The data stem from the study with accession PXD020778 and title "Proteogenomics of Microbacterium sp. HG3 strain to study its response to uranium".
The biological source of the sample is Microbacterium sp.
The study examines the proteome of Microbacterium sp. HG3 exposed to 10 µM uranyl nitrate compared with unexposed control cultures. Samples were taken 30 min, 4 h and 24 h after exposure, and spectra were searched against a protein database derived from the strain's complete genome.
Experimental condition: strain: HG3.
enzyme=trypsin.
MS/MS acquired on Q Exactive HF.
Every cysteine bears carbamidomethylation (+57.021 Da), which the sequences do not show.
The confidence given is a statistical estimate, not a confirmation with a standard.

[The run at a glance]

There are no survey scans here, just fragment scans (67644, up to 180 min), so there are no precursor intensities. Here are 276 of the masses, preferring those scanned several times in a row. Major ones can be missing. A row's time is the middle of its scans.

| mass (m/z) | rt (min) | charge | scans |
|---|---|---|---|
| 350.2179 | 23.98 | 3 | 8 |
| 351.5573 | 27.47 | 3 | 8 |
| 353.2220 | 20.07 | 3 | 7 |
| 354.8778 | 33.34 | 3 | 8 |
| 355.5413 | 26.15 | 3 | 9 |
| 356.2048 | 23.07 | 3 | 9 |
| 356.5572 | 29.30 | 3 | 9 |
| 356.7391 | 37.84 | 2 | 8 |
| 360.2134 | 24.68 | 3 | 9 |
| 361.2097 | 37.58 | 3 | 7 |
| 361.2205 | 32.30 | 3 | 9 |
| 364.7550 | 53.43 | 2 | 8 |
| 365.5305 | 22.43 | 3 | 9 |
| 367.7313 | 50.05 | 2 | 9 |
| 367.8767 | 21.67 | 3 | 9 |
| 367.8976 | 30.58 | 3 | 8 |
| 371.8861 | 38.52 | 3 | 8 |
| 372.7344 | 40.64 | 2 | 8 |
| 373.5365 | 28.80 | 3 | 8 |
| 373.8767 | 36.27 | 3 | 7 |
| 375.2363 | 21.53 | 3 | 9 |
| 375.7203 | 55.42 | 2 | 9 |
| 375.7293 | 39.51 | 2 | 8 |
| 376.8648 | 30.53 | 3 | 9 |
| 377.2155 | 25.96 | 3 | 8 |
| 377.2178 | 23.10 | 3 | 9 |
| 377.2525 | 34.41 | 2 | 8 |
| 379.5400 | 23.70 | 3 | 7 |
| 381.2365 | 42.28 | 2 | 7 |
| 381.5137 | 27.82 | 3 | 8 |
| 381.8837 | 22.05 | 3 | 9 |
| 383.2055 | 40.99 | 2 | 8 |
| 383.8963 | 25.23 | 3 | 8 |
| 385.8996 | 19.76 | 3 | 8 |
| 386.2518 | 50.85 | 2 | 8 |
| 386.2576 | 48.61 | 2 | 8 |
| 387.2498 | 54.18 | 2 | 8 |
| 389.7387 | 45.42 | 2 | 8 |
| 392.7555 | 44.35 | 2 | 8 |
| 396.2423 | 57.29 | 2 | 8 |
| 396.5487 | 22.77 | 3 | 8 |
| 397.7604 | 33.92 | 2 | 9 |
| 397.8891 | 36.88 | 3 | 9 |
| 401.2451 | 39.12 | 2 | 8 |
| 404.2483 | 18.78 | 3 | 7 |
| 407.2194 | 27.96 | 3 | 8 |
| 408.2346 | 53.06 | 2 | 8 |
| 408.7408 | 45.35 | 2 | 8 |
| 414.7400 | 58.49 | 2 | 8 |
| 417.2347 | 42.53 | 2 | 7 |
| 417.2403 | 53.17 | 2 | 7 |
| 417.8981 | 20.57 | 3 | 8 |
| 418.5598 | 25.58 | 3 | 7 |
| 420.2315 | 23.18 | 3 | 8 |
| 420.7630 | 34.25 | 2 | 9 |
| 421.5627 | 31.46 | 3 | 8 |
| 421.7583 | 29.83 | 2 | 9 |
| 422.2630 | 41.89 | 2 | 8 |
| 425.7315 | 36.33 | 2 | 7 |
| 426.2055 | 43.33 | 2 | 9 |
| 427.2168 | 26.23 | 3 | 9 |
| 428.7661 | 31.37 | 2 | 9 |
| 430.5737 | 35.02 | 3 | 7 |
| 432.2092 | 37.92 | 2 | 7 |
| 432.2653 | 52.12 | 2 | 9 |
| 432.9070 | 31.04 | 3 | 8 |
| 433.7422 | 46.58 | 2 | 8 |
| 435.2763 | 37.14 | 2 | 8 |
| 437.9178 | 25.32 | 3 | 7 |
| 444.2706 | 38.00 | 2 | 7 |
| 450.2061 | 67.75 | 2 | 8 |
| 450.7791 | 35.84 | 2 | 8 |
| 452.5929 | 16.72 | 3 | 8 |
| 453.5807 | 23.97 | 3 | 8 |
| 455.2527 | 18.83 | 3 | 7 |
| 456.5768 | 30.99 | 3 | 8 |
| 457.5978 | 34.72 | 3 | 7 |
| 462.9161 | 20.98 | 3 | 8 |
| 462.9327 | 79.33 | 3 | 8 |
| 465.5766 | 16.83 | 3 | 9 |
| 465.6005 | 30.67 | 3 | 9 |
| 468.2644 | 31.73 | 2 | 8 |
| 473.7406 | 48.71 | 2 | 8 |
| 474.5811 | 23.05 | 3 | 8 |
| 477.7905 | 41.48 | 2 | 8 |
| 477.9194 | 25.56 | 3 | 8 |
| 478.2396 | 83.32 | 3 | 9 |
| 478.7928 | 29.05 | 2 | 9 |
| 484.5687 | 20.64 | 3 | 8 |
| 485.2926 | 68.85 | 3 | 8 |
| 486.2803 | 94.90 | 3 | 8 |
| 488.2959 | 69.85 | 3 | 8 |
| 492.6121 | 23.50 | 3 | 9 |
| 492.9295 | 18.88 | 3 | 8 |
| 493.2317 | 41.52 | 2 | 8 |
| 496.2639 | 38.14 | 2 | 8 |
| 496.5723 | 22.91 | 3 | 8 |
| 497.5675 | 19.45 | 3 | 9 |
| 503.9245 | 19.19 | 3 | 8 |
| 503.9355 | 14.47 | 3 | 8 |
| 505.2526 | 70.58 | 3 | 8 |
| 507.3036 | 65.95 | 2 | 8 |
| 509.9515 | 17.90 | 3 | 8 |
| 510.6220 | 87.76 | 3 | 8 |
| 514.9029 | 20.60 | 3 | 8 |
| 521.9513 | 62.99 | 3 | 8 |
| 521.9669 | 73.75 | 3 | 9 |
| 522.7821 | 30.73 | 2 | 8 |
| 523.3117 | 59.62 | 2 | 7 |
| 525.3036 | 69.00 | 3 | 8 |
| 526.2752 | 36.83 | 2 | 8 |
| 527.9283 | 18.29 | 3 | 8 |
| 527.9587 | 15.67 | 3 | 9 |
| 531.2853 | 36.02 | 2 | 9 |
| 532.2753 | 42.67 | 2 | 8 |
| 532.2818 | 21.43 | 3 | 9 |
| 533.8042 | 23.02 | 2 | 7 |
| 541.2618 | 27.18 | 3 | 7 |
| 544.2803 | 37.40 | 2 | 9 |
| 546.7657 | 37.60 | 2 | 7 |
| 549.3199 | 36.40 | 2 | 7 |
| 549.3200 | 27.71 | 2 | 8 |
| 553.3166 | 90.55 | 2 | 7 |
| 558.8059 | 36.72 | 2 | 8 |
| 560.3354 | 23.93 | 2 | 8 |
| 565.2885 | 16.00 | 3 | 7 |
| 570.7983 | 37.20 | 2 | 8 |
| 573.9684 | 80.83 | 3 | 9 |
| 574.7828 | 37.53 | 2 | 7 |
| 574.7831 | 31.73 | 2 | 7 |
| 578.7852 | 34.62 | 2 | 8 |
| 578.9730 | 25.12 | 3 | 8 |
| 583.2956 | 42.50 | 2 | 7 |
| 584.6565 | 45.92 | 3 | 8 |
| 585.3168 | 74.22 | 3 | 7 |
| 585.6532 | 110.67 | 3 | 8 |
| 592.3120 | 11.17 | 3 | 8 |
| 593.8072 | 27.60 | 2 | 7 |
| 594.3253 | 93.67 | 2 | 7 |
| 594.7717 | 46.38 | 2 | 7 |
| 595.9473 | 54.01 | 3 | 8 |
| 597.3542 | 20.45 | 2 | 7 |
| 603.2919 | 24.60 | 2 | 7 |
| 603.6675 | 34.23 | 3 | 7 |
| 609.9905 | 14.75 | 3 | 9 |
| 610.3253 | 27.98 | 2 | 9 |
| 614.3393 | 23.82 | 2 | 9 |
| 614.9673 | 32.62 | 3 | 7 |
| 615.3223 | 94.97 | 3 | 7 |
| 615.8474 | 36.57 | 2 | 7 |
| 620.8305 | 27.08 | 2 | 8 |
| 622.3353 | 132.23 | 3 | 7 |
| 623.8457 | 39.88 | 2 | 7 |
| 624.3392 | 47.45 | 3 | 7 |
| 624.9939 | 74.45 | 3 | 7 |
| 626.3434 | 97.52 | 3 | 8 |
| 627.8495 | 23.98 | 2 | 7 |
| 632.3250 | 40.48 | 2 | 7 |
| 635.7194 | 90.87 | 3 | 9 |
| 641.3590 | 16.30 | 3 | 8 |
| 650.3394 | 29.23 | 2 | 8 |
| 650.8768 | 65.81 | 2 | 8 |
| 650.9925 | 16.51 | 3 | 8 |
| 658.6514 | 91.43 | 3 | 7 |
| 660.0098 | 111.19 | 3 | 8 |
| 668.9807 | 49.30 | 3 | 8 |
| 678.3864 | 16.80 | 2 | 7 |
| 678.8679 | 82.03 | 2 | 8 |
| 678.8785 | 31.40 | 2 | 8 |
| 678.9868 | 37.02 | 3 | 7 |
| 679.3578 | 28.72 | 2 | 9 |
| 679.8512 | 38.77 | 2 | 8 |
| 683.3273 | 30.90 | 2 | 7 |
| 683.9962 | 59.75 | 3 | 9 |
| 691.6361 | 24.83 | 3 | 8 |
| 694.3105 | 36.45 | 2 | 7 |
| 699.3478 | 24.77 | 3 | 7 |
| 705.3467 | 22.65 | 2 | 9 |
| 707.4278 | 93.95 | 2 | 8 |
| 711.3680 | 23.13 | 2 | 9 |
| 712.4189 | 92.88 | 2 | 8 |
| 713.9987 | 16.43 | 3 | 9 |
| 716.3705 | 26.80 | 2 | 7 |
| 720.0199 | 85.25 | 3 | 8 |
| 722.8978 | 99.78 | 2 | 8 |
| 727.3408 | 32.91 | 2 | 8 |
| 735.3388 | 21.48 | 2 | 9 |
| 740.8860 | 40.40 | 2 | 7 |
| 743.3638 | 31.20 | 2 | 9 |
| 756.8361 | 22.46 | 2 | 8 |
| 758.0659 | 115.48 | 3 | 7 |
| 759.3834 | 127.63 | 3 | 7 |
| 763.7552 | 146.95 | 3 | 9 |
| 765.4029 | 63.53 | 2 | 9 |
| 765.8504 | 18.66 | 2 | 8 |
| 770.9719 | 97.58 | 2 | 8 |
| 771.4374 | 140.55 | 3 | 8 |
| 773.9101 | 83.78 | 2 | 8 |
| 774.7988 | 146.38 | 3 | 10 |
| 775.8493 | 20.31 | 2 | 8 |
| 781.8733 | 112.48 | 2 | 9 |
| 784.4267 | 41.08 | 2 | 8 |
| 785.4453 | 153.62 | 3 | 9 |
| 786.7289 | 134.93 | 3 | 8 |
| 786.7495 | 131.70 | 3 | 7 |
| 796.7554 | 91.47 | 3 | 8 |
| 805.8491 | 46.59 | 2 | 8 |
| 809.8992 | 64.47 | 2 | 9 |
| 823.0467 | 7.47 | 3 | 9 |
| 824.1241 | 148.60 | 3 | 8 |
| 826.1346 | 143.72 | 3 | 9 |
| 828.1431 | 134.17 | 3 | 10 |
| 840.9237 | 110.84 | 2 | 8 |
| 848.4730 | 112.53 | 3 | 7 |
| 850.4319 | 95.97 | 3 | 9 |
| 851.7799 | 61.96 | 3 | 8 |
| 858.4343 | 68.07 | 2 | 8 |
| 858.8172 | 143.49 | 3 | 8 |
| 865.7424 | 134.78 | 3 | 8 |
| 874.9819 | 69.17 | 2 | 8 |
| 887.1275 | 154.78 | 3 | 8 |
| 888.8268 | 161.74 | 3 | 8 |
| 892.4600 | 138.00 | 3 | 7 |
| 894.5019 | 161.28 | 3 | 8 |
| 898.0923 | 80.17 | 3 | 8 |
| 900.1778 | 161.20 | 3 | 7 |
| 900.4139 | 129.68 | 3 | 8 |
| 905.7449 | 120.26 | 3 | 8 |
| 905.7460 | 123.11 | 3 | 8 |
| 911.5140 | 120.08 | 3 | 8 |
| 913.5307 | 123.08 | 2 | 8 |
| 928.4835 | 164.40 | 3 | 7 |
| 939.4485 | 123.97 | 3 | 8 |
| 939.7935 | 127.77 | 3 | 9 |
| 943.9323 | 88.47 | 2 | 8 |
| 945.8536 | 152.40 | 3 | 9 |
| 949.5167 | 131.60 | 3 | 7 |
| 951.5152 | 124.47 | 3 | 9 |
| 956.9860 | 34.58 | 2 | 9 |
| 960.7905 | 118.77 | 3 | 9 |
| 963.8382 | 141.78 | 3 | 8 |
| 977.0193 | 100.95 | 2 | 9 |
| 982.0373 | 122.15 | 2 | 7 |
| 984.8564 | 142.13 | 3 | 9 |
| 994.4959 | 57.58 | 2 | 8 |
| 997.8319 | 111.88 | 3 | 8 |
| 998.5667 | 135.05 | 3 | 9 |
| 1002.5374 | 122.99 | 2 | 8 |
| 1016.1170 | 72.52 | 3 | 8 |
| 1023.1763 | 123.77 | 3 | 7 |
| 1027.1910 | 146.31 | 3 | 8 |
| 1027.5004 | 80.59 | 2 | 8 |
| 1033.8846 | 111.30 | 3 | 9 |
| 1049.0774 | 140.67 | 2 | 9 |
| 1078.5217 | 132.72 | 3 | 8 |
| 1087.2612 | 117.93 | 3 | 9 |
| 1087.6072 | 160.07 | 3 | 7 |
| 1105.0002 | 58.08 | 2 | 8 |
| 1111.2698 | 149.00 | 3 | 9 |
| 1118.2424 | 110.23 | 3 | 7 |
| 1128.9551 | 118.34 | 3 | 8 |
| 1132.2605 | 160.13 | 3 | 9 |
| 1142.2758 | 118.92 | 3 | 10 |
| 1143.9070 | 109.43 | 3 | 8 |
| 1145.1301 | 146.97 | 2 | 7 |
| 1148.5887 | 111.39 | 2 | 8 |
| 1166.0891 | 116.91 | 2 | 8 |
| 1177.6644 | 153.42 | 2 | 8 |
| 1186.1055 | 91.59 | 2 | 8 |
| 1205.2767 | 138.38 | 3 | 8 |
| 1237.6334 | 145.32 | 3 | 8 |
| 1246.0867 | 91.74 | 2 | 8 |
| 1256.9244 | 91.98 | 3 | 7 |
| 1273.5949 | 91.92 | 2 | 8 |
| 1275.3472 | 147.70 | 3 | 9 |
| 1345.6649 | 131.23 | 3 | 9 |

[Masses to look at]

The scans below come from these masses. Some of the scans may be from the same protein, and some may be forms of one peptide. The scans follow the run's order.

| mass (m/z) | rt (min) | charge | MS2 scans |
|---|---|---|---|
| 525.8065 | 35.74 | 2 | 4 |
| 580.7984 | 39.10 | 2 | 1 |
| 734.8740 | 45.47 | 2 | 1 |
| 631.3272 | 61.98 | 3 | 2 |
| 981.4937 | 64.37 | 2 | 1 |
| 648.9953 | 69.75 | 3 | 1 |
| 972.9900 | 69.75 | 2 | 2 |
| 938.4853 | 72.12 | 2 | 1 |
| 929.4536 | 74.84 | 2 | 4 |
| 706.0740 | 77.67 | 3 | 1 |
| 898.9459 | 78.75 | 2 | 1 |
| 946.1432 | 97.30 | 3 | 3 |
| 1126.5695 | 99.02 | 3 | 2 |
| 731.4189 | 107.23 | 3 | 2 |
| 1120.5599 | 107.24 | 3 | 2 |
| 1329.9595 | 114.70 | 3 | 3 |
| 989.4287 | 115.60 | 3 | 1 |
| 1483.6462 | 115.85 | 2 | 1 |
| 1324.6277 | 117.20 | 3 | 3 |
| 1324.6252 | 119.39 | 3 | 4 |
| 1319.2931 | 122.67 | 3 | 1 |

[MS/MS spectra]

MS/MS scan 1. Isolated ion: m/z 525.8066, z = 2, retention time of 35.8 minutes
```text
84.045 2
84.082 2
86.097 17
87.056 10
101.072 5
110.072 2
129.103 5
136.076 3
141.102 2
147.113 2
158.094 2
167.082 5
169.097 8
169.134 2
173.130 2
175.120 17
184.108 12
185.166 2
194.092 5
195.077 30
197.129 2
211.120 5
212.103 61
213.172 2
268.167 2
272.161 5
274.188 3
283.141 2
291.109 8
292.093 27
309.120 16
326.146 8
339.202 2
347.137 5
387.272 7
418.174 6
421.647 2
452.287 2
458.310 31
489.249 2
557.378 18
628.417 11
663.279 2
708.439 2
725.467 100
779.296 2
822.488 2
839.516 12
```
Best match: NPNPAVALVR (very strong)
Peak assignments:
```text
84.045 2 (unknown)
84.082 2 (unknown)
86.097 17 (immonium L/I)
87.056 10 (a1)
101.072 5 (unknown)
110.072 2 (unknown)
129.103 5 (unknown)
136.076 3 (unknown)
141.102 2 (internal PA-CO)
147.113 2 (unknown)
158.094 2 (y1-NH3)
167.082 5 (unknown)
169.097 8 (internal PA)
169.134 2 (unknown)
173.130 2 (unknown)
175.120 17 (y1)
184.108 12 (a2)
185.166 2 (unknown)
194.092 5 (b2-H2O)
195.077 30 (b2-NH3)
197.129 2 (unknown)
211.120 5 (unknown)
212.103 61 (b2)
213.172 2 (unknown)
268.167 2 (internal PAV)
272.161 5 (unknown)
274.188 3 (y2)
283.141 2 (internal NPA)
291.109 8 (unknown)
292.093 27 (unknown)
309.120 16 (b3-NH3)
326.146 8 (b3)
339.202 2 (internal PAVA)
347.137 5 (unknown)
387.272 7 (y3)
418.174 6 (unknown)
421.647 2 (unknown)
452.287 2 (internal PAVAL)
458.310 31 (y4)
489.249 2 (unknown)
557.378 18 (y5)
628.417 11 (y6)
663.279 2 (unknown)
708.439 2 (y7-NH3)
725.467 100 (y7)
779.296 2 (unknown)
822.488 2 (y8-NH3)
839.516 12 (y8)
```

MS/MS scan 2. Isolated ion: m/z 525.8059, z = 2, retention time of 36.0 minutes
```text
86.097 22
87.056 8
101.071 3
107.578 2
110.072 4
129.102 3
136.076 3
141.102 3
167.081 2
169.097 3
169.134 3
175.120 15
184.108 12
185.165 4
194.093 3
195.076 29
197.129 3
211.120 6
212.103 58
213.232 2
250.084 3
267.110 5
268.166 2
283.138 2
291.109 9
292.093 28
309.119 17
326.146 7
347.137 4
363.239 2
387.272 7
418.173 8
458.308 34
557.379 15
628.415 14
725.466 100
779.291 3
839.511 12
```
The same precursor as scan 1 and at about the same time. Shared peaks include that scan's b3, y1, y3, y4, y5, y6, y7 and y8.
Best match: NPNPAVALVR (very strong)
Peak assignments:
```text
86.097 22 (immonium L/I)
87.056 8 (a1)
101.071 3 (unknown)
107.578 2 (unknown)
110.072 4 (unknown)
129.102 3 (unknown)
136.076 3 (unknown)
141.102 3 (internal PA-CO)
167.081 2 (unknown)
169.097 3 (internal PA)
169.134 3 (unknown)
175.120 15 (y1)
184.108 12 (a2)
185.165 4 (unknown)
194.093 3 (b2-H2O)
195.076 29 (b2-NH3)
197.129 3 (unknown)
211.120 6 (unknown)
212.103 58 (b2)
213.232 2 (unknown)
250.084 3 (unknown)
267.110 5 (unknown)
268.166 2 (internal PAV)
283.138 2 (internal NPA)
291.109 9 (unknown)
292.093 28 (unknown)
309.119 17 (b3-NH3)
326.146 7 (b3)
347.137 4 (unknown)
363.239 2 (y7^2)
387.272 7 (y3)
418.173 8 (unknown)
458.308 34 (y4)
557.379 15 (y5)
628.415 14 (y6)
725.466 100 (y7)
779.291 3 (unknown)
839.511 12 (y8)
```

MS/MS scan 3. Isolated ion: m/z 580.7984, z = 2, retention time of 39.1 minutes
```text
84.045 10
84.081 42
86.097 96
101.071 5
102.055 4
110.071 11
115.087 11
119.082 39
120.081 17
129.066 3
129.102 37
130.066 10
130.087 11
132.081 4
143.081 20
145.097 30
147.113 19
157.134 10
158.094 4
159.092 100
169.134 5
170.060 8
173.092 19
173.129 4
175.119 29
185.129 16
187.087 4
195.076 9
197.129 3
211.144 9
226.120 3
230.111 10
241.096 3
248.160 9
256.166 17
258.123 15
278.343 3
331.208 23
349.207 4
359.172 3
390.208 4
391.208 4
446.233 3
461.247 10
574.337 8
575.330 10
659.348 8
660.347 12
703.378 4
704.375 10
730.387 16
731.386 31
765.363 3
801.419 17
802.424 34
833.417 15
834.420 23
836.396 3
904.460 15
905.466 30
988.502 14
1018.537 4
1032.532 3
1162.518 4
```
Best match: TAWAANVDGVR at M+1 (very strong)
Peak assignments:
```text
84.045 10 (unknown)
84.081 42 (unknown)
86.097 96 (unknown)
101.071 5 (unknown)
102.055 4 (unknown)
110.071 11 (unknown)
115.087 11 (unknown)
119.082 39 (unknown)
120.081 17 (unknown)
129.066 3 (unknown)
129.102 37 (unknown)
130.066 10 (unknown)
130.087 11 (unknown)
132.081 4 (unknown)
143.081 20 (unknown)
145.097 30 (a2)
147.113 19 (unknown)
157.134 10 (unknown)
158.094 4 (y1-NH3)
159.092 100 (immonium W)
169.134 5 (unknown)
170.060 8 (unknown)
173.092 19 (b2)
173.129 4 (unknown)
175.119 29 (y1)
185.129 16 (unknown)
187.087 4 (unknown)
195.076 9 (unknown)
197.129 3 (unknown)
211.144 9 (unknown)
226.120 3 (unknown)
230.111 10 (unknown)
241.096 3 (unknown)
248.160 9 (unknown)
256.166 17 (unknown)
258.123 15 (unknown)
278.343 3 (unknown)
331.208 23 (y3)
349.207 4 (unknown)
359.172 3 (b3)
390.208 4 (unknown)
391.208 4 (unknown)
446.233 3 (y4)
461.247 10 (unknown)
574.337 8 (unknown)
575.330 10 (unknown)
659.348 8 (y6)
660.347 12 (y6+i)
703.378 4 (unknown)
704.375 10 (unknown)
730.387 16 (y7)
731.386 31 (y7+i)
765.363 3 (unknown)
801.419 17 (y8)
802.424 34 (y8+i)
833.417 15 (unknown)
834.420 23 (unknown)
836.396 3 (unknown)
904.460 15 (unknown)
905.466 30 (unknown)
988.502 14 (unknown)
1018.537 4 (unknown)
1032.532 3 (unknown)
1162.518 4 (unknown)
```

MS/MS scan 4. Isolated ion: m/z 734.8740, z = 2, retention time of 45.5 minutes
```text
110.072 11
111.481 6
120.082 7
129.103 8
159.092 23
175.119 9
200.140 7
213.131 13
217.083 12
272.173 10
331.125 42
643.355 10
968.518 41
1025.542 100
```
Best match: TDNIGPIDASVNPR (very strong)
Peak assignments:
```text
110.072 11 (unknown)
111.481 6 (unknown)
120.082 7 (unknown)
129.103 8 (unknown)
159.092 23 (unknown)
175.119 9 (y1)
200.140 7 (unknown)
213.131 13 (unknown)
217.083 12 (b2)
272.173 10 (y2)
331.125 42 (b3)
643.355 10 (y6)
968.518 41 (y9)
1025.542 100 (y10)
```

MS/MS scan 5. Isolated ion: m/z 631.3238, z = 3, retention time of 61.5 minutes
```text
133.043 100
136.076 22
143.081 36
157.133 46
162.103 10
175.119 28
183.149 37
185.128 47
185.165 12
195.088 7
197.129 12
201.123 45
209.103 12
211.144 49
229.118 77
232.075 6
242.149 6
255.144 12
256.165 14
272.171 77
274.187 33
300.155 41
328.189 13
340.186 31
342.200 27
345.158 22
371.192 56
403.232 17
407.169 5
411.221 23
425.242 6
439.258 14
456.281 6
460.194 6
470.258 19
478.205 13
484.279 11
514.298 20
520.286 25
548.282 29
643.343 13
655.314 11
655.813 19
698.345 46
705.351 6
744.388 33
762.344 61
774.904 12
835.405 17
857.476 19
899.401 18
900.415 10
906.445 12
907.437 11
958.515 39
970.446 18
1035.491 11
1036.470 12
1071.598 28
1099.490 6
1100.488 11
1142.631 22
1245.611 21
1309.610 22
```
Best match: AAIDLVPLEAHPM(ox)DEVR (very strong)
Peak assignments:
```text
133.043 100 (unknown)
136.076 22 (unknown)
143.081 36 (b2)
157.133 46 (unknown)
162.103 10 (unknown)
175.119 28 (y1)
183.149 37 (unknown)
185.128 47 (unknown)
185.165 12 (unknown)
195.088 7 (unknown)
197.129 12 (unknown)
201.123 45 (unknown)
209.103 12 (unknown)
211.144 49 (unknown)
229.118 77 (unknown)
232.075 6 (unknown)
242.149 6 (unknown)
255.144 12 (unknown)
256.165 14 (b3)
272.171 77 (unknown)
274.187 33 (y2)
300.155 41 (internal AID)
328.189 13 (internal DLV)
340.186 31 (internal PLE)
342.200 27 (internal IDL)
345.158 22 (unknown)
371.192 56 (b4)
403.232 17 (y3)
407.169 5 (unknown)
411.221 23 (internal PLEA)
425.242 6 (internal DLVP)
439.258 14 (unknown)
456.281 6 (a5)
460.194 6 (unknown)
470.258 19 (unknown)
478.205 13 (unknown)
484.279 11 (b5)
514.298 20 (unknown)
520.286 25 (unknown)
548.282 29 (internal PLEAH)
643.343 13 (unknown)
655.314 11 (y11^2)
655.813 19 (unknown)
698.345 46 (y6-CH4SO)
705.351 6 (unknown)
744.388 33 (unknown)
762.344 61 (y6)
774.904 12 (unknown)
835.405 17 (y7-CH4SO)
857.476 19 (unknown)
899.401 18 (y7)
900.415 10 (unknown)
906.445 12 (y8-CH4SO)
907.437 11 (unknown)
958.515 39 (unknown)
970.446 18 (y8)
1035.491 11 (y9-CH4SO)
1036.470 12 (unknown)
1071.598 28 (unknown)
1099.490 6 (y9)
1100.488 11 (unknown)
1142.631 22 (unknown)
1245.611 21 (unknown)
1309.610 22 (y11)
```

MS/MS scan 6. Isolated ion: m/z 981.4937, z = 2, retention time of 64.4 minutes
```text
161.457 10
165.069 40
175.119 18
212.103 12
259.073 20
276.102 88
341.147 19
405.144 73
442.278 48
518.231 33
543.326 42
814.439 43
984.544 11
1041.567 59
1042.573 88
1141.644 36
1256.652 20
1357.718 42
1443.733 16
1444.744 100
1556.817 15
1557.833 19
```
Best match: M(ox)QELSTDVGGIAAETPGIR at M+1 (very strong)
Peak assignments:
```text
161.457 10 (unknown)
165.069 40 (unknown)
175.119 18 (y1)
212.103 12 (b2-CH4SO)
259.073 20 (b2-NH3)
276.102 88 (b2)
341.147 19 (b3-CH4SO)
405.144 73 (b3)
442.278 48 (y4)
518.231 33 (b4)
543.326 42 (y5)
814.439 43 (y8)
984.544 11 (y10)
1041.567 59 (y11)
1042.573 88 (y11+i)
1141.644 36 (unknown)
1256.652 20 (unknown)
1357.718 42 (unknown)
1443.733 16 (y15)
1444.744 100 (y15+i)
1556.817 15 (y16)
1557.833 19 (y16+i)
```

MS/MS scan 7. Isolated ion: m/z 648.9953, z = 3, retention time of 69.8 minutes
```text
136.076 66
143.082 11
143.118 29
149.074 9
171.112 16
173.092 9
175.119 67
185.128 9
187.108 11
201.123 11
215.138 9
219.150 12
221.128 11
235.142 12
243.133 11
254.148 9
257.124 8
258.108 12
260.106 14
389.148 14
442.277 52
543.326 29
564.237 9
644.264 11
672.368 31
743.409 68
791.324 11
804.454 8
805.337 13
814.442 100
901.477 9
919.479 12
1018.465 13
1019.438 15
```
Best match: MQELSTDVGGIAAETPGIR (very strong)
Peak assignments:
```text
136.076 66 (unknown)
143.082 11 (internal AA)
143.118 29 (internal GI-CO)
149.074 9 (unknown)
171.112 16 (internal GI)
173.092 9 (unknown)
175.119 67 (y1)
185.128 9 (internal IA)
187.108 11 (unknown)
201.123 11 (internal LS)
215.138 9 (internal EL-CO)
219.150 12 (unknown)
221.128 11 (unknown)
235.142 12 (unknown)
243.133 11 (internal EL)
254.148 9 (unknown)
257.124 8 (unknown)
258.108 12 (internal QE)
260.106 14 (b2)
389.148 14 (b3)
442.277 52 (y4)
543.326 29 (y5)
564.237 9 (unknown)
644.264 11 (unknown)
672.368 31 (y6)
743.409 68 (y7)
791.324 11 (unknown)
804.454 8 (unknown)
805.337 13 (b7)
814.442 100 (y8)
901.477 9 (unknown)
919.479 12 (unknown)
1018.465 13 (unknown)
1019.438 15 (unknown)
```

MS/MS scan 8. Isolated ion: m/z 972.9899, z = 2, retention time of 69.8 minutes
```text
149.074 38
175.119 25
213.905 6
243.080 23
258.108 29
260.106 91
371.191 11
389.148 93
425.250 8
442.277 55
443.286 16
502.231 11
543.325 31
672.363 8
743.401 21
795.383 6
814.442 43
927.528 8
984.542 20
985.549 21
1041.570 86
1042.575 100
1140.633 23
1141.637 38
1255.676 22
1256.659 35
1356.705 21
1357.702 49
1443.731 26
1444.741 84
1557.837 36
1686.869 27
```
The same neutral mass as scan 7, at another charge and at about the same time. Shared peaks include scan 7's b2, b3, y1, y4, y5, y6, y7 and y8.
Best match: MQELSTDVGGIAAETPGIR (very strong)
Peak assignments:
```text
149.074 38 (unknown)
175.119 25 (y1)
213.905 6 (unknown)
243.080 23 (b2-NH3)
258.108 29 (internal QE)
260.106 91 (b2)
371.191 11 (internal QEL)
389.148 93 (b3)
425.250 8 (y4-NH3)
442.277 55 (y4)
443.286 16 (unknown)
502.231 11 (b4)
543.325 31 (y5)
672.363 8 (y6)
743.401 21 (y7)
795.383 6 (unknown)
814.442 43 (y8)
927.528 8 (y9)
984.542 20 (y10)
985.549 21 (y10+i)
1041.570 86 (y11)
1042.575 100 (y11+i)
1140.633 23 (y12)
1141.637 38 (unknown)
1255.676 22 (y13)
1256.659 35 (unknown)
1356.705 21 (y14)
1357.702 49 (unknown)
1443.731 26 (y15)
1444.741 84 (unknown)
1557.837 36 (unknown)
1686.869 27 (unknown)
```

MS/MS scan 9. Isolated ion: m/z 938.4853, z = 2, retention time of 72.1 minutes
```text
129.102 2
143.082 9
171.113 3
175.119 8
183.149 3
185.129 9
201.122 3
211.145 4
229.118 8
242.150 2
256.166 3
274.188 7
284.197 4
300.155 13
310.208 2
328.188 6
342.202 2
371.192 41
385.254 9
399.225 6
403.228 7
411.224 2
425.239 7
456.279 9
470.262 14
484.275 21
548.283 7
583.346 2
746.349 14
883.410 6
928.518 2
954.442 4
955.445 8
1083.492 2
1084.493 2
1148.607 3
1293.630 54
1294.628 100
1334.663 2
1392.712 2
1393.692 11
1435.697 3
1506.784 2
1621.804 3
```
Against scan 5, this peptide measures about 15.99 Da lighter. Shared peaks include scan 5's b2, b3, b4, b5, y1, y2 and y3. Moved by the same mass: that scan's y6 to 746.349, y7 to 883.410, y8 to 954.442, y9 to 1083.492, y11 to 1293.630.
Best match: AAIDLVPLEAHPMDEVR (very strong)
Peak assignments:
```text
129.102 2 (unknown)
143.082 9 (b2)
171.113 3 (unknown)
175.119 8 (y1)
183.149 3 (internal PL-CO)
185.129 9 (internal AI)
201.122 3 (internal ID-CO)
211.145 4 (internal PL)
229.118 8 (internal ID)
242.150 2 (unknown)
256.166 3 (b3)
274.188 7 (y2)
284.197 4 (unknown)
300.155 13 (internal AID)
310.208 2 (unknown)
328.188 6 (internal DLV)
342.202 2 (internal IDL)
371.192 41 (b4)
385.254 9 (unknown)
399.225 6 (unknown)
403.228 7 (y3)
411.224 2 (internal PLEA)
425.239 7 (internal DLVP)
456.279 9 (a5)
470.262 14 (unknown)
484.275 21 (b5)
548.283 7 (internal PLEAH)
583.346 2 (b6)
746.349 14 (y6)
883.410 6 (y7)
928.518 2 (unknown)
954.442 4 (y8)
955.445 8 (unknown)
1083.492 2 (y9)
1084.493 2 (y9+i)
1148.607 3 (unknown)
1293.630 54 (y11)
1294.628 100 (unknown)
1334.663 2 (unknown)
1392.712 2 (y12)
1393.692 11 (unknown)
1435.697 3 (unknown)
1506.784 2 (unknown)
1621.804 3 (unknown)
```

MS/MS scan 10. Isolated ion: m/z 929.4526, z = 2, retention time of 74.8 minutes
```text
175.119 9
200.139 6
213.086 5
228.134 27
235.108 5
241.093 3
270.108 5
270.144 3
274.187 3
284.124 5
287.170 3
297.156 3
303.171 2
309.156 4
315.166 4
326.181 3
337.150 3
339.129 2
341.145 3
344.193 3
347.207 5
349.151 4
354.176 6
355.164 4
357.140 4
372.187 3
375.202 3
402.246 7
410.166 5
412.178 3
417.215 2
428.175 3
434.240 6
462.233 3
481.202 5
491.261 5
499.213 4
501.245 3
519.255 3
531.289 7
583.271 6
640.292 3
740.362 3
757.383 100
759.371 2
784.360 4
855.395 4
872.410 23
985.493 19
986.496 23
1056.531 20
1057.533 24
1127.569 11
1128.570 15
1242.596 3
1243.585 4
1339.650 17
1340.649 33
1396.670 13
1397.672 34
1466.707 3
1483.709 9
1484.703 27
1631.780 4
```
Best match: GGIFSGPDAALDPEEQVR (very strong)
Peak assignments:
```text
175.119 9 (y1)
200.139 6 (a3)
213.086 5 (internal PD)
228.134 27 (b3)
235.108 5 (internal FS)
241.093 3 (unknown)
270.108 5 (internal GPD)
270.144 3 (unknown)
274.187 3 (y2)
284.124 5 (internal PDA)
287.170 3 (unknown)
297.156 3 (unknown)
303.171 2 (unknown)
309.156 4 (unknown)
315.166 4 (unknown)
326.181 3 (unknown)
337.150 3 (unknown)
339.129 2 (unknown)
341.145 3 (internal GPDA)
344.193 3 (unknown)
347.207 5 (a4)
349.151 4 (unknown)
354.176 6 (unknown)
355.164 4 (internal PDAA)
357.140 4 (internal SGPD)
372.187 3 (unknown)
375.202 3 (b4)
402.246 7 (y3)
410.166 5 (unknown)
412.178 3 (unknown)
417.215 2 (unknown)
428.175 3 (unknown)
434.240 6 (a5)
462.233 3 (b5)
481.202 5 (unknown)
491.261 5 (a6)
499.213 4 (unknown)
501.245 3 (b6-H2O)
519.255 3 (b6)
531.289 7 (y4)
583.271 6 (internal PEEQV)
640.292 3 (unknown)
740.362 3 (y6-NH3)
757.383 100 (y6)
759.371 2 (unknown)
784.360 4 (b9-H2O)
855.395 4 (b10-H2O)
872.410 23 (y7)
985.493 19 (y8)
986.496 23 (b11)
1056.531 20 (y9)
1057.533 24 (y9+i)
1127.569 11 (y10)
1128.570 15 (y10+i)
1242.596 3 (y11)
1243.585 4 (unknown)
1339.650 17 (y12)
1340.649 33 (unknown)
1396.670 13 (y13)
1397.672 34 (unknown)
1466.707 3 (unknown)
1483.709 9 (y14)
1484.703 27 (unknown)
1631.780 4 (unknown)
```

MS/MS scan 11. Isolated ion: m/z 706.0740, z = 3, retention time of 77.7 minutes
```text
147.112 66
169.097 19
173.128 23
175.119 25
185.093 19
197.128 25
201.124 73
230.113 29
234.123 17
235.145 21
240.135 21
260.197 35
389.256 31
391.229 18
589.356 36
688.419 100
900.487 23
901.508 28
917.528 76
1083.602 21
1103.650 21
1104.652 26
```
Best match: KFLPAAGSAGLSVTQVTEVLK (strong)
Peak assignments:
```text
147.112 66 (y1)
169.097 19 (internal PA)
173.128 23 (internal LS-CO)
175.119 25 (unknown)
185.093 19 (unknown)
197.128 25 (unknown)
201.124 73 (internal LS)
230.113 29 (internal TQ)
234.123 17 (unknown)
235.145 21 (b4-NH3^2)
240.135 21 (internal PAA)
260.197 35 (y2)
389.256 31 (b3)
391.229 18 (unknown)
589.356 36 (y5)
688.419 100 (y6)
900.487 23 (b10)
901.508 28 (unknown)
917.528 76 (y8)
1083.602 21 (b12-NH3)
1103.650 21 (y10)
1104.652 26 (y10+i)
```

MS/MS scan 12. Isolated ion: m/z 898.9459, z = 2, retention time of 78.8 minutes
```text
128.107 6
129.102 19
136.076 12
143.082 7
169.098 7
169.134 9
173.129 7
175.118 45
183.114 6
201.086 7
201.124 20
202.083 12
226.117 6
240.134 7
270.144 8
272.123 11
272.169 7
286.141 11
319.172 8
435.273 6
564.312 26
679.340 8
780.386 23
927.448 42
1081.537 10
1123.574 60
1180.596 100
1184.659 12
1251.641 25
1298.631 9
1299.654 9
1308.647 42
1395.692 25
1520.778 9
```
Best match: VTSNSGAGPVFTDELFR (very strong)
Peak assignments:
```text
128.107 6 (unknown)
129.102 19 (unknown)
136.076 12 (unknown)
143.082 7 (unknown)
169.098 7 (unknown)
169.134 9 (unknown)
173.129 7 (a2)
175.118 45 (y1)
183.114 6 (b2-H2O)
201.086 7 (unknown)
201.124 20 (b2)
202.083 12 (internal SN)
226.117 6 (internal AGP)
240.134 7 (unknown)
270.144 8 (b3-H2O)
272.123 11 (unknown)
272.169 7 (unknown)
286.141 11 (unknown)
319.172 8 (unknown)
435.273 6 (y3)
564.312 26 (y4)
679.340 8 (y5)
780.386 23 (y6)
927.448 42 (y7)
1081.537 10 (unknown)
1123.574 60 (y9)
1180.596 100 (y10)
1184.659 12 (unknown)
1251.641 25 (y11)
1298.631 9 (unknown)
1299.654 9 (unknown)
1308.647 42 (y12)
1395.692 25 (y13)
1520.778 9 (unknown)
```

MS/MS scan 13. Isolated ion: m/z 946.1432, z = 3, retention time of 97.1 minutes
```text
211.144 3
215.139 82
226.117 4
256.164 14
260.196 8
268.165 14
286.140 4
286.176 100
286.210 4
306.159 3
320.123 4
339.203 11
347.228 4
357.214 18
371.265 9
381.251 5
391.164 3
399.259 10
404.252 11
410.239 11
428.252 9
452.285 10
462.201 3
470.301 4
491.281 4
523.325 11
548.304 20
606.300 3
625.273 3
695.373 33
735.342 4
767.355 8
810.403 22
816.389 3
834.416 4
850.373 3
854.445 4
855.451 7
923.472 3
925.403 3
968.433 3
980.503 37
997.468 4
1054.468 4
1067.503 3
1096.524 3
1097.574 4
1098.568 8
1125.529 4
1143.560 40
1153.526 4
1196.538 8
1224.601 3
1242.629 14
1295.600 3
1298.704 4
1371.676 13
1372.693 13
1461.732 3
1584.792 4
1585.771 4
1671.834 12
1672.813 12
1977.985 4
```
Best match: TIAIAAGFDPAHSNVEVYGLDFGSGSLK (very strong)
Peak assignments:
```text
211.144 3 (unknown)
215.139 82 (b2)
226.117 4 (unknown)
256.164 14 (internal AIA)
260.196 8 (y2)
268.165 14 (b3-H2O)
286.140 4 (internal GLD)
286.176 100 (b3)
286.210 4 (unknown)
306.159 3 (unknown)
320.123 4 (internal GFD)
339.203 11 (unknown)
347.228 4 (y3)
357.214 18 (unknown)
371.265 9 (a4)
381.251 5 (b4-H2O)
391.164 3 (internal AGFD)
399.259 10 (b4)
404.252 11 (y4)
410.239 11 (unknown)
428.252 9 (unknown)
452.285 10 (b5-H2O)
462.201 3 (unknown)
470.301 4 (b5)
491.281 4 (y5)
523.325 11 (b6-H2O)
548.304 20 (y6)
606.300 3 (internal PAHSNV)
625.273 3 (unknown)
695.373 33 (y7)
735.342 4 (unknown)
767.355 8 (unknown)
810.403 22 (y8)
816.389 3 (unknown)
834.416 4 (unknown)
850.373 3 (unknown)
854.445 4 (unknown)
855.451 7 (unknown)
923.472 3 (y9)
925.403 3 (unknown)
968.433 3 (unknown)
980.503 37 (y10)
997.468 4 (unknown)
1054.468 4 (unknown)
1067.503 3 (unknown)
1096.524 3 (unknown)
1097.574 4 (unknown)
1098.568 8 (unknown)
1125.529 4 (unknown)
1143.560 40 (y11)
1153.526 4 (unknown)
1196.538 8 (unknown)
1224.601 3 (unknown)
1242.629 14 (y12)
1295.600 3 (unknown)
1298.704 4 (unknown)
1371.676 13 (y13)
1372.693 13 (unknown)
1461.732 3 (unknown)
1584.792 4 (y15)
1585.771 4 (unknown)
1671.834 12 (y16)
1672.813 12 (unknown)
1977.985 4 (unknown)
```

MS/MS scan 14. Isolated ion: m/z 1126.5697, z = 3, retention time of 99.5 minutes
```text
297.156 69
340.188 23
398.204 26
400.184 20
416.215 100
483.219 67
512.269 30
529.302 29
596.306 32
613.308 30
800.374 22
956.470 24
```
Best match: ITSNIFTAPEIATVGYGVKDVEDGVADGM(ox)VYK at M+2 (weak)
Peak assignments:
```text
297.156 69 (unknown)
340.188 23 (internal PEI)
398.204 26 (b4-H2O)
400.184 20 (y7^2)
416.215 100 (b4)
483.219 67 (unknown)
512.269 30 (b5-NH3)
529.302 29 (b5)
596.306 32 (unknown)
613.308 30 (y5)
800.374 22 (unknown)
956.470 24 (unknown)
```

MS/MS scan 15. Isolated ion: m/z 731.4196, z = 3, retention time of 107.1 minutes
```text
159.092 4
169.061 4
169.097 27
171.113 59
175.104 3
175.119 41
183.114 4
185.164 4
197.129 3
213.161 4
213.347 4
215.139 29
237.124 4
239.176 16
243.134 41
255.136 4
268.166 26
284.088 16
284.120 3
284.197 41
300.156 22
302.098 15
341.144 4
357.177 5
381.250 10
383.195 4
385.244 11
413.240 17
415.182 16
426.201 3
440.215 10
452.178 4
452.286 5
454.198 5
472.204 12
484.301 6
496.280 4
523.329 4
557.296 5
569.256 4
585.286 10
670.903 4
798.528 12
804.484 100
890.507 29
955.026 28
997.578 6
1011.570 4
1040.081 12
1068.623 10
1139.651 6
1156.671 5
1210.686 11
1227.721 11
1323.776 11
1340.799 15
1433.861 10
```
Best match: LGIEGDPAVLAAASEALIGIRR (strong)
Peak assignments:
```text
159.092 4 (unknown)
169.061 4 (unknown)
169.097 27 (internal PA)
171.113 59 (b2)
175.104 3 (unknown)
175.119 41 (y1)
183.114 4 (unknown)
185.164 4 (internal VL-CO)
197.129 3 (unknown)
213.161 4 (internal VL)
213.347 4 (unknown)
215.139 29 (internal IE-CO)
237.124 4 (unknown)
239.176 16 (unknown)
243.134 41 (internal IE)
255.136 4 (unknown)
268.166 26 (internal PAV)
284.088 16 (internal EGD-H2O)
284.120 3 (unknown)
284.197 41 (b3)
300.156 22 (internal GIE)
302.098 15 (internal EGD)
341.144 4 (internal GDPA)
357.177 5 (internal GIEG)
381.250 10 (internal PAVL)
383.195 4 (internal DPAV)
385.244 11 (a4)
413.240 17 (b4)
415.182 16 (internal IEGD)
426.201 3 (unknown)
440.215 10 (unknown)
452.178 4 (unknown)
452.286 5 (internal PAVLA)
454.198 5 (unknown)
472.204 12 (unknown)
484.301 6 (y4-NH3)
496.280 4 (unknown)
523.329 4 (unknown)
557.296 5 (a6)
569.256 4 (unknown)
585.286 10 (b6)
670.903 4 (y13^2)
798.528 12 (y7)
804.484 100 (y16^2)
890.507 29 (y18^2)
955.026 28 (y19^2)
997.578 6 (y9-NH3)
1011.570 4 (y20^2)
1040.081 12 (y21^2)
1068.623 10 (y10-NH3)
1139.651 6 (y11-NH3)
1156.671 5 (y11)
1210.686 11 (y12-NH3)
1227.721 11 (y12)
1323.776 11 (y13-NH3)
1340.799 15 (y13)
1433.861 10 (unknown)
```

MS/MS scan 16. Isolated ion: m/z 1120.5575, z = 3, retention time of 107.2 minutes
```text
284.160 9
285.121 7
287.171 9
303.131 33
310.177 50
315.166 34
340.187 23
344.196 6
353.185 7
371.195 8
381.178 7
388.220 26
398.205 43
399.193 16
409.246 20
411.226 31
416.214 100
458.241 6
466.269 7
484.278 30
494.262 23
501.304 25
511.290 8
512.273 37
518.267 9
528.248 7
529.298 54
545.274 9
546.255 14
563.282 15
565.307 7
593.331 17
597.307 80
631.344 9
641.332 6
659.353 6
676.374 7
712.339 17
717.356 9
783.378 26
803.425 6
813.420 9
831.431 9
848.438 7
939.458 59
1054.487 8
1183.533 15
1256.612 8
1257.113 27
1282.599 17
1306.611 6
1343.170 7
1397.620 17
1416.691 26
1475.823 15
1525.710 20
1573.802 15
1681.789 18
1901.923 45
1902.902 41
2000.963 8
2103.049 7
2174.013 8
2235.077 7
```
Best match: ITSNIFTAPEIATVGYGVKDVEDGVADGMVYK (very strong)
Peak assignments:
```text
284.160 9 (b3-H2O)
285.121 7 (internal TSN-H2O)
287.171 9 (unknown)
303.131 33 (internal TSN)
310.177 50 (y2)
315.166 34 (internal SNI)
340.187 23 (internal PEI)
344.196 6 (unknown)
353.185 7 (unknown)
371.195 8 (unknown)
381.178 7 (unknown)
388.220 26 (a4)
398.205 43 (b4-H2O)
399.193 16 (b4-NH3)
409.246 20 (y3)
411.226 31 (internal APEI)
416.214 100 (b4)
458.241 6 (unknown)
466.269 7 (unknown)
484.278 30 (unknown)
494.262 23 (unknown)
501.304 25 (a5)
511.290 8 (b5-H2O)
512.273 37 (b5-NH3)
518.267 9 (unknown)
528.248 7 (unknown)
529.298 54 (b5)
545.274 9 (unknown)
546.255 14 (unknown)
563.282 15 (unknown)
565.307 7 (unknown)
593.331 17 (unknown)
597.307 80 (y5)
631.344 9 (unknown)
641.332 6 (unknown)
659.353 6 (unknown)
676.374 7 (b6)
712.339 17 (y6)
717.356 9 (unknown)
783.378 26 (y7)
803.425 6 (unknown)
813.420 9 (unknown)
831.431 9 (b8-NH3)
848.438 7 (b8)
939.458 59 (y9)
1054.487 8 (y10)
1183.533 15 (y11)
1256.612 8 (y24^2)
1257.113 27 (unknown)
1282.599 17 (y12)
1306.611 6 (unknown)
1343.170 7 (unknown)
1397.620 17 (y13)
1416.691 26 (unknown)
1475.823 15 (unknown)
1525.710 20 (y14)
1573.802 15 (unknown)
1681.789 18 (y16)
1901.923 45 (y18)
1902.902 41 (unknown)
2000.963 8 (y19)
2103.049 7 (unknown)
2174.013 8 (unknown)
2235.077 7 (unknown)
```

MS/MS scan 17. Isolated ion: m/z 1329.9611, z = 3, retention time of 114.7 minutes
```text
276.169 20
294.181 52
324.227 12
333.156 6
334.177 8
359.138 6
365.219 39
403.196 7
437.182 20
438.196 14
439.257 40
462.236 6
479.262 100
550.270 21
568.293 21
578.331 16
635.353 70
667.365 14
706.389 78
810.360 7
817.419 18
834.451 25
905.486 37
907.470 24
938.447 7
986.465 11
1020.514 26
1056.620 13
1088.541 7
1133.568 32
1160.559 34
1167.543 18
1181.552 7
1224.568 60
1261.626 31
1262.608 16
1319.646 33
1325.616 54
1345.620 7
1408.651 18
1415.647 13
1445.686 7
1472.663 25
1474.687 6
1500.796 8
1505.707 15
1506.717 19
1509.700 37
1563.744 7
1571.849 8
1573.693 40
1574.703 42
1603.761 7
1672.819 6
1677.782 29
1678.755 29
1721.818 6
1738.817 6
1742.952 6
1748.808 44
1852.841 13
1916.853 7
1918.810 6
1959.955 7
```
Best match: GYISFKPNPEWWGDAPLLDEVTM(ox)TGM(ox)DAQAGVNAFK (very strong)
Peak assignments:
```text
276.169 20 (y2-H2O)
294.181 52 (y2)
324.227 12 (internal PLL)
333.156 6 (internal NAF)
334.177 8 (b3)
359.138 6 (internal WGD)
365.219 39 (y3)
403.196 7 (b4-H2O)
437.182 20 (unknown)
438.196 14 (internal PNPE)
439.257 40 (internal PLLD)
462.236 6 (y4-NH3)
479.262 100 (y4)
550.270 21 (b5-H2O)
568.293 21 (unknown)
578.331 16 (y5)
635.353 70 (y6)
667.365 14 (internal PLLDEV)
706.389 78 (y7)
810.360 7 (internal PNPEWW)
817.419 18 (y8-NH3)
834.451 25 (y8)
905.486 37 (y9)
907.470 24 (b8)
938.447 7 (unknown)
986.465 11 (unknown)
1020.514 26 (y10)
1056.620 13 (unknown)
1088.541 7 (unknown)
1133.568 32 (b10)
1160.559 34 (unknown)
1167.543 18 (y11)
1181.552 7 (unknown)
1224.568 60 (y12)
1261.626 31 (y13-CH4SO)
1262.608 16 (unknown)
1319.646 33 (b11)
1325.616 54 (y13)
1345.620 7 (unknown)
1408.651 18 (y14-CH4SO)
1415.647 13 (unknown)
1445.686 7 (unknown)
1472.663 25 (y14)
1474.687 6 (unknown)
1500.796 8 (unknown)
1505.707 15 (unknown)
1506.717 19 (unknown)
1509.700 37 (y15-CH4SO)
1563.744 7 (unknown)
1571.849 8 (unknown)
1573.693 40 (y15)
1574.703 42 (y15+i)
1603.761 7 (unknown)
1672.819 6 (unknown)
1677.782 29 (b14)
1678.755 29 (unknown)
1721.818 6 (unknown)
1738.817 6 (unknown)
1742.952 6 (unknown)
1748.808 44 (b15)
1852.841 13 (y18-CH4SO)
1916.853 7 (y18)
1918.810 6 (unknown)
1959.955 7 (unknown)
```

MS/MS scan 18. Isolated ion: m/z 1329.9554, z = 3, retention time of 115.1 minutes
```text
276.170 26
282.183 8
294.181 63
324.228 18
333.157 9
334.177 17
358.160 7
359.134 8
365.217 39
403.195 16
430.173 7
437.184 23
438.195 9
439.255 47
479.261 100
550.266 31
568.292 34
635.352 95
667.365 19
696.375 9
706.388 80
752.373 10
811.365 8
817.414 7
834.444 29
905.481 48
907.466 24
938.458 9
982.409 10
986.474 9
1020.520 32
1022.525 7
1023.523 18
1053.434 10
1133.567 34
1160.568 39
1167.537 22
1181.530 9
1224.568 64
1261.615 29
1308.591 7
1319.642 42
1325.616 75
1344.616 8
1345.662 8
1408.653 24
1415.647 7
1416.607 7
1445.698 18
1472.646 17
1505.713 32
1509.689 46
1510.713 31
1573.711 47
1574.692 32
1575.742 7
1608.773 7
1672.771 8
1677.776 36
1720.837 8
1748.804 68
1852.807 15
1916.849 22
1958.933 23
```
The same precursor as scan 17 and at about the same time. The peaks in common include scan 17's y9, y10, y11, y12, y13, y14, y15 and y18.
Best match: GYISFKPNPEWWGDAPLLDEVTM(ox)TGM(ox)DAQAGVNAFK (very strong)
Peak assignments:
```text
276.170 26 (y2-H2O)
282.183 8 (internal APL)
294.181 63 (y2)
324.228 18 (internal PLL)
333.157 9 (internal NAF)
334.177 17 (b3)
358.160 7 (internal LDE)
359.134 8 (internal WGD)
365.217 39 (y3)
403.195 16 (b4-H2O)
430.173 7 (internal WGDA)
437.184 23 (unknown)
438.195 9 (internal PNPE)
439.255 47 (internal PLLD)
479.261 100 (y4)
550.266 31 (b5-H2O)
568.292 34 (unknown)
635.352 95 (y6)
667.365 19 (internal PLLDEV)
696.375 9 (b6)
706.388 80 (y7)
752.373 10 (unknown)
811.365 8 (unknown)
817.414 7 (y8-NH3)
834.444 29 (y8)
905.481 48 (y9)
907.466 24 (b8)
938.458 9 (unknown)
982.409 10 (unknown)
986.474 9 (unknown)
1020.520 32 (y10)
1022.525 7 (unknown)
1023.523 18 (unknown)
1053.434 10 (unknown)
1133.567 34 (b10)
1160.568 39 (y12-CH4SO)
1167.537 22 (y11)
1181.530 9 (unknown)
1224.568 64 (y12)
1261.615 29 (y13-CH4SO)
1308.591 7 (y13-NH3)
1319.642 42 (b11)
1325.616 75 (y13)
1344.616 8 (unknown)
1345.662 8 (unknown)
1408.653 24 (y14-CH4SO)
1415.647 7 (unknown)
1416.607 7 (unknown)
1445.698 18 (unknown)
1472.646 17 (y14)
1505.713 32 (b12)
1509.689 46 (unknown)
1510.713 31 (unknown)
1573.711 47 (y15)
1574.692 32 (unknown)
1575.742 7 (unknown)
1608.773 7 (y16-CH4SO)
1672.771 8 (y16)
1677.776 36 (b14)
1720.837 8 (unknown)
1748.804 68 (b15)
1852.807 15 (unknown)
1916.849 22 (y18)
1958.933 23 (b17)
```

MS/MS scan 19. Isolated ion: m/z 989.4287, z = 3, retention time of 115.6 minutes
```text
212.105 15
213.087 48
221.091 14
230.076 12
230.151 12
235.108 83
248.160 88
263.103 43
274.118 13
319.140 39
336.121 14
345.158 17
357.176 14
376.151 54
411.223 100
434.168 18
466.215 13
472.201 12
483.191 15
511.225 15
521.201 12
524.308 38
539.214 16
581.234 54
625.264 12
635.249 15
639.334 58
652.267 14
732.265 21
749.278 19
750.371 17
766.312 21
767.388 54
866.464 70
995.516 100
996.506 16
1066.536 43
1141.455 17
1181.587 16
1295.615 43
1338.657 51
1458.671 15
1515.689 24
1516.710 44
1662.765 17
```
Best match: DFGNFANPDYYFGYDNAEVQDLYTK (very strong)
Peak assignments:
```text
212.105 15 (internal NP)
213.087 48 (internal PD)
221.091 14 (internal GY)
230.076 12 (internal DN)
230.151 12 (y2-H2O)
235.108 83 (a2)
248.160 88 (y2)
263.103 43 (b2)
274.118 13 (unknown)
319.140 39 (internal FGN)
336.121 14 (internal GYD)
345.158 17 (unknown)
357.176 14 (internal EVQ)
376.151 54 (internal PDY)
411.223 100 (y3)
434.168 18 (b4)
466.215 13 (unknown)
472.201 12 (internal EVQD)
483.191 15 (unknown)
511.225 15 (unknown)
521.201 12 (unknown)
524.308 38 (y4)
539.214 16 (internal PDYY)
581.234 54 (b5)
625.264 12 (unknown)
635.249 15 (b6-NH3)
639.334 58 (y5)
652.267 14 (b6)
732.265 21 (unknown)
749.278 19 (b7-NH3)
750.371 17 (y6-NH3)
766.312 21 (b7)
767.388 54 (y6)
866.464 70 (y7)
995.516 100 (y8)
996.506 16 (unknown)
1066.536 43 (y9)
1141.455 17 (b10)
1181.587 16 (unknown)
1295.615 43 (y11)
1338.657 51 (unknown)
1458.671 15 (y12)
1515.689 24 (y13)
1516.710 44 (unknown)
1662.765 17 (y14)
```

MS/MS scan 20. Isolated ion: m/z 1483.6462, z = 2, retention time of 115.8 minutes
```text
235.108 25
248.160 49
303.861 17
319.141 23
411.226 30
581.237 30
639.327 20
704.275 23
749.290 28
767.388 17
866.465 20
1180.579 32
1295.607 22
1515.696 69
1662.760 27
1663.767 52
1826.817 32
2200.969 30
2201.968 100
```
Same neutral mass as scan 19, in a different charge state and at about the same time. The peaks in common include scan 19's y2, y3, y5, y6, y7, y11, y13 and y14.
Best match: DFGNFANPDYYFGYDNAEVQDLYTK (strong)
Peak assignments:
```text
235.108 25 (a2)
248.160 49 (y2)
303.861 17 (unknown)
319.141 23 (internal FGN)
411.226 30 (y3)
581.237 30 (b5)
639.327 20 (y5)
704.275 23 (unknown)
749.290 28 (b7-NH3)
767.388 17 (y6)
866.465 20 (y7)
1180.579 32 (y10)
1295.607 22 (y11)
1515.696 69 (y13)
1662.760 27 (y14)
1663.767 52 (y14+i)
1826.817 32 (unknown)
2200.969 30 (y18)
2201.968 100 (unknown)
```

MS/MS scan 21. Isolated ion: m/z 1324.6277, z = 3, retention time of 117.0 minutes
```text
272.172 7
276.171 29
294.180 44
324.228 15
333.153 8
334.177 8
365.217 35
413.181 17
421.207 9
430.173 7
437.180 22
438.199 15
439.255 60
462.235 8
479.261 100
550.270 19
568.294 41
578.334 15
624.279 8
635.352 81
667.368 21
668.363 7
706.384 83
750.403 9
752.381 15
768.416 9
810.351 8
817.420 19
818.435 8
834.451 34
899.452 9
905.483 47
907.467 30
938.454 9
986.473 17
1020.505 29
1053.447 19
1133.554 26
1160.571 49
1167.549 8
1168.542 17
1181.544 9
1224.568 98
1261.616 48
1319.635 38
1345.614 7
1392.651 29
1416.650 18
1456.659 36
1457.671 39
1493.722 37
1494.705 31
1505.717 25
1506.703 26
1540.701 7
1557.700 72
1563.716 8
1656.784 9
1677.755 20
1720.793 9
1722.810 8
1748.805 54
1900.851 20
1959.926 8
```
Relative to scan 18, the neutral mass is about 15.98 Da lighter. Shared peaks include scan 18's y4, y6, y7, y8, y9, y10, y11 and y12. Shifted by that mass: scan 18's y14 to 1456.659, y15 to 1557.700, y16 to 1656.784, y18 to 1900.851.
Best match: GYISFKPNPEWWGDAPLLDEVTMTGM(ox)DAQAGVNAFK (very strong)
Peak assignments:
```text
272.172 7 (unknown)
276.171 29 (y2-H2O)
294.180 44 (y2)
324.228 15 (internal PLL)
333.153 8 (internal NAF)
334.177 8 (b3)
365.217 35 (y3)
413.181 17 (internal PEW)
421.207 9 (b4)
430.173 7 (internal WGDA)
437.180 22 (unknown)
438.199 15 (internal PNPE)
439.255 60 (internal PLLD)
462.235 8 (y4-NH3)
479.261 100 (y4)
550.270 19 (b5-H2O)
568.294 41 (internal PLLDE)
578.334 15 (y5)
624.279 8 (internal PNPEW)
635.352 81 (y6)
667.368 21 (internal PLLDEV)
668.363 7 (unknown)
706.384 83 (y7)
750.403 9 (unknown)
752.381 15 (unknown)
768.416 9 (unknown)
810.351 8 (internal PNPEWW)
817.420 19 (y8-NH3)
818.435 8 (unknown)
834.451 34 (y8)
899.452 9 (unknown)
905.483 47 (y9)
907.467 30 (b8)
938.454 9 (unknown)
986.473 17 (unknown)
1020.505 29 (y10)
1053.447 19 (unknown)
1133.554 26 (b10)
1160.571 49 (y12-CH4SO)
1167.549 8 (y11)
1168.542 17 (unknown)
1181.544 9 (unknown)
1224.568 98 (y12)
1261.616 48 (y13-CH4SO)
1319.635 38 (b11)
1345.614 7 (unknown)
1392.651 29 (y14-CH4SO)
1416.650 18 (unknown)
1456.659 36 (y14)
1457.671 39 (y14+i)
1493.722 37 (unknown)
1494.705 31 (unknown)
1505.717 25 (b12)
1506.703 26 (unknown)
1540.701 7 (y15-NH3)
1557.700 72 (y15)
1563.716 8 (unknown)
1656.784 9 (y16)
1677.755 20 (b14)
1720.793 9 (unknown)
1722.810 8 (unknown)
1748.805 54 (b15)
1900.851 20 (y18)
1959.926 8 (unknown)
```

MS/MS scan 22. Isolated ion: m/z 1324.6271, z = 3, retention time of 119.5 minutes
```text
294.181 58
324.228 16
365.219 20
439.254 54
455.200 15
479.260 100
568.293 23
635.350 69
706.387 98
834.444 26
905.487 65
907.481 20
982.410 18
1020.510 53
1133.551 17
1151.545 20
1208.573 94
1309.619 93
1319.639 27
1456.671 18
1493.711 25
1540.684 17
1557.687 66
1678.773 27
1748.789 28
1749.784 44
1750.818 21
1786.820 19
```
The same precursor as scan 21, but 2 min later. A modification may sit on another residue here, which would move the fragments between the two sites. Shared peaks include scan 21's y4, y6, y7, y8, y9, y10, y14 and y15.
Best match: GYISFKPNPEWWGDAPLLDEVTM(ox)TGMDAQAGVNAFK (strong)
Peak assignments:
```text
294.181 58 (y2)
324.228 16 (internal PLL)
365.219 20 (y3)
439.254 54 (internal PLLD)
455.200 15 (unknown)
479.260 100 (y4)
568.293 23 (internal PLLDE)
635.350 69 (y6)
706.387 98 (y7)
834.444 26 (y8)
905.487 65 (y9)
907.481 20 (unknown)
982.410 18 (unknown)
1020.510 53 (y10)
1133.551 17 (b10)
1151.545 20 (y11)
1208.573 94 (y12)
1309.619 93 (y13)
1319.639 27 (b11)
1456.671 18 (y14)
1493.711 25 (y15-CH4SO)
1540.684 17 (y15-NH3)
1557.687 66 (y15)
1678.773 27 (unknown)
1748.789 28 (b15)
1749.784 44 (b15+i)
1750.818 21 (unknown)
1786.820 19 (unknown)
```

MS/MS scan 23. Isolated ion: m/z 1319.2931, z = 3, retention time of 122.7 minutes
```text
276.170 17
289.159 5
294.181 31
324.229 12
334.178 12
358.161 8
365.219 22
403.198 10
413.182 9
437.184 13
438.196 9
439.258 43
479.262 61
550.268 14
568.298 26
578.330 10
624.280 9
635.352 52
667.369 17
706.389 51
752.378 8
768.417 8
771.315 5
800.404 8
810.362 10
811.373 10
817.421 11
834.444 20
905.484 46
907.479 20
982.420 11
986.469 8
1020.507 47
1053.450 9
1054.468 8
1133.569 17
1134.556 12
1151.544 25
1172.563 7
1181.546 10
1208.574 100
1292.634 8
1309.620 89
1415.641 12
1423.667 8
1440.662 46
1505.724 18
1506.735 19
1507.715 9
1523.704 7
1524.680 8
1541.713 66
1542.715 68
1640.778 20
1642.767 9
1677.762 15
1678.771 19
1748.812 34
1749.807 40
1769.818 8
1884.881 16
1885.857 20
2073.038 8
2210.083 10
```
Relative to scan 22, the neutral mass is about 16.00 Da lighter. The peaks in common include scan 22's y6, y7, y8, y9, y10, y11, y12 and y13. Shifted by that mass: that scan's y14 to 1440.662, y15 to 1541.713.
Best match: GYISFKPNPEWWGDAPLLDEVTMTGMDAQAGVNAFK (very strong)
Peak assignments:
```text
276.170 17 (y2-H2O)
289.159 5 (unknown)
294.181 31 (y2)
324.229 12 (internal PLL)
334.178 12 (b3)
358.161 8 (internal LDE)
365.219 22 (y3)
403.198 10 (b4-H2O)
413.182 9 (internal PEW)
437.184 13 (unknown)
438.196 9 (internal PNPE)
439.258 43 (internal PLLD)
479.262 61 (y4)
550.268 14 (b5-H2O)
568.298 26 (internal PLLDE)
578.330 10 (y5)
624.280 9 (internal PNPEW)
635.352 52 (y6)
667.369 17 (internal PLLDEV)
706.389 51 (y7)
752.378 8 (unknown)
768.417 8 (unknown)
771.315 5 (internal PEWWGD)
800.404 8 (unknown)
810.362 10 (internal PNPEWW)
811.373 10 (unknown)
817.421 11 (y8-NH3)
834.444 20 (y8)
905.484 46 (y9)
907.479 20 (unknown)
982.420 11 (unknown)
986.469 8 (unknown)
1020.507 47 (y10)
1053.450 9 (unknown)
1054.468 8 (unknown)
1133.569 17 (b10)
1134.556 12 (unknown)
1151.544 25 (y11)
1172.563 7 (unknown)
1181.546 10 (unknown)
1208.574 100 (y12)
1292.634 8 (unknown)
1309.620 89 (y13)
1415.641 12 (unknown)
1423.667 8 (unknown)
1440.662 46 (y14)
1505.724 18 (b12)
1506.735 19 (b12+i)
1507.715 9 (unknown)
1523.704 7 (y15-H2O)
1524.680 8 (y15-NH3)
1541.713 66 (y15)
1542.715 68 (y15+i)
1640.778 20 (y16)
1642.767 9 (unknown)
1677.762 15 (b14)
1678.771 19 (b14+i)
1748.812 34 (b15)
1749.807 40 (b15+i)
1769.818 8 (y17)
1884.881 16 (unknown)
1885.857 20 (unknown)
2073.038 8 (unknown)
2210.083 10 (unknown)
```

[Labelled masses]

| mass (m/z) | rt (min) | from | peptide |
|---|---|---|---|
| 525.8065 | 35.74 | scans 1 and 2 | NPNPAVALVR |
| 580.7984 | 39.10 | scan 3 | TAWAANVDGVR at M+1 |
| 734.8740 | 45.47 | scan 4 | TDNIGPIDASVNPR |
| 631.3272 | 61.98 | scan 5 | AAIDLVPLEAHPM(ox)DEVR |
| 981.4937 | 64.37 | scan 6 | M(ox)QELSTDVGGIAAETPGIR at M+1 |
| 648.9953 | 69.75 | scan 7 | MQELSTDVGGIAAETPGIR |
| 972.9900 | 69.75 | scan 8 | MQELSTDVGGIAAETPGIR |
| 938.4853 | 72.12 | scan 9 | AAIDLVPLEAHPMDEVR |
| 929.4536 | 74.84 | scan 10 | GGIFSGPDAALDPEEQVR |
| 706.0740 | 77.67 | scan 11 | KFLPAAGSAGLSVTQVTEVLK |
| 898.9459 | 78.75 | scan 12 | VTSNSGAGPVFTDELFR |
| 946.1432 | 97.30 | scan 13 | TIAIAAGFDPAHSNVEVYGLDFGSGSLK |
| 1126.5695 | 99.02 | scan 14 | ITSNIFTAPEIATVGYGVKDVEDGVADGM(ox)VYK at M+2 (uncertain) |
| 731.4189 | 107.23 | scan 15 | LGIEGDPAVLAAASEALIGIRR |
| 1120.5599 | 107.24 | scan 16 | ITSNIFTAPEIATVGYGVKDVEDGVADGMVYK |
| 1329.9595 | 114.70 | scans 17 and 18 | GYISFKPNPEWWGDAPLLDEVTM(ox)TGM(ox)DAQAGVNAFK |
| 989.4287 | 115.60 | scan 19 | DFGNFANPDYYFGYDNAEVQDLYTK |
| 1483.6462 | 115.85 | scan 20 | DFGNFANPDYYFGYDNAEVQDLYTK |
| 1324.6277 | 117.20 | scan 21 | GYISFKPNPEWWGDAPLLDEVTMTGM(ox)DAQAGVNAFK |
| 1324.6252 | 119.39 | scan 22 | GYISFKPNPEWWGDAPLLDEVTM(ox)TGMDAQAGVNAFK |
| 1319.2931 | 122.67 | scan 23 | GYISFKPNPEWWGDAPLLDEVTMTGMDAQAGVNAFK |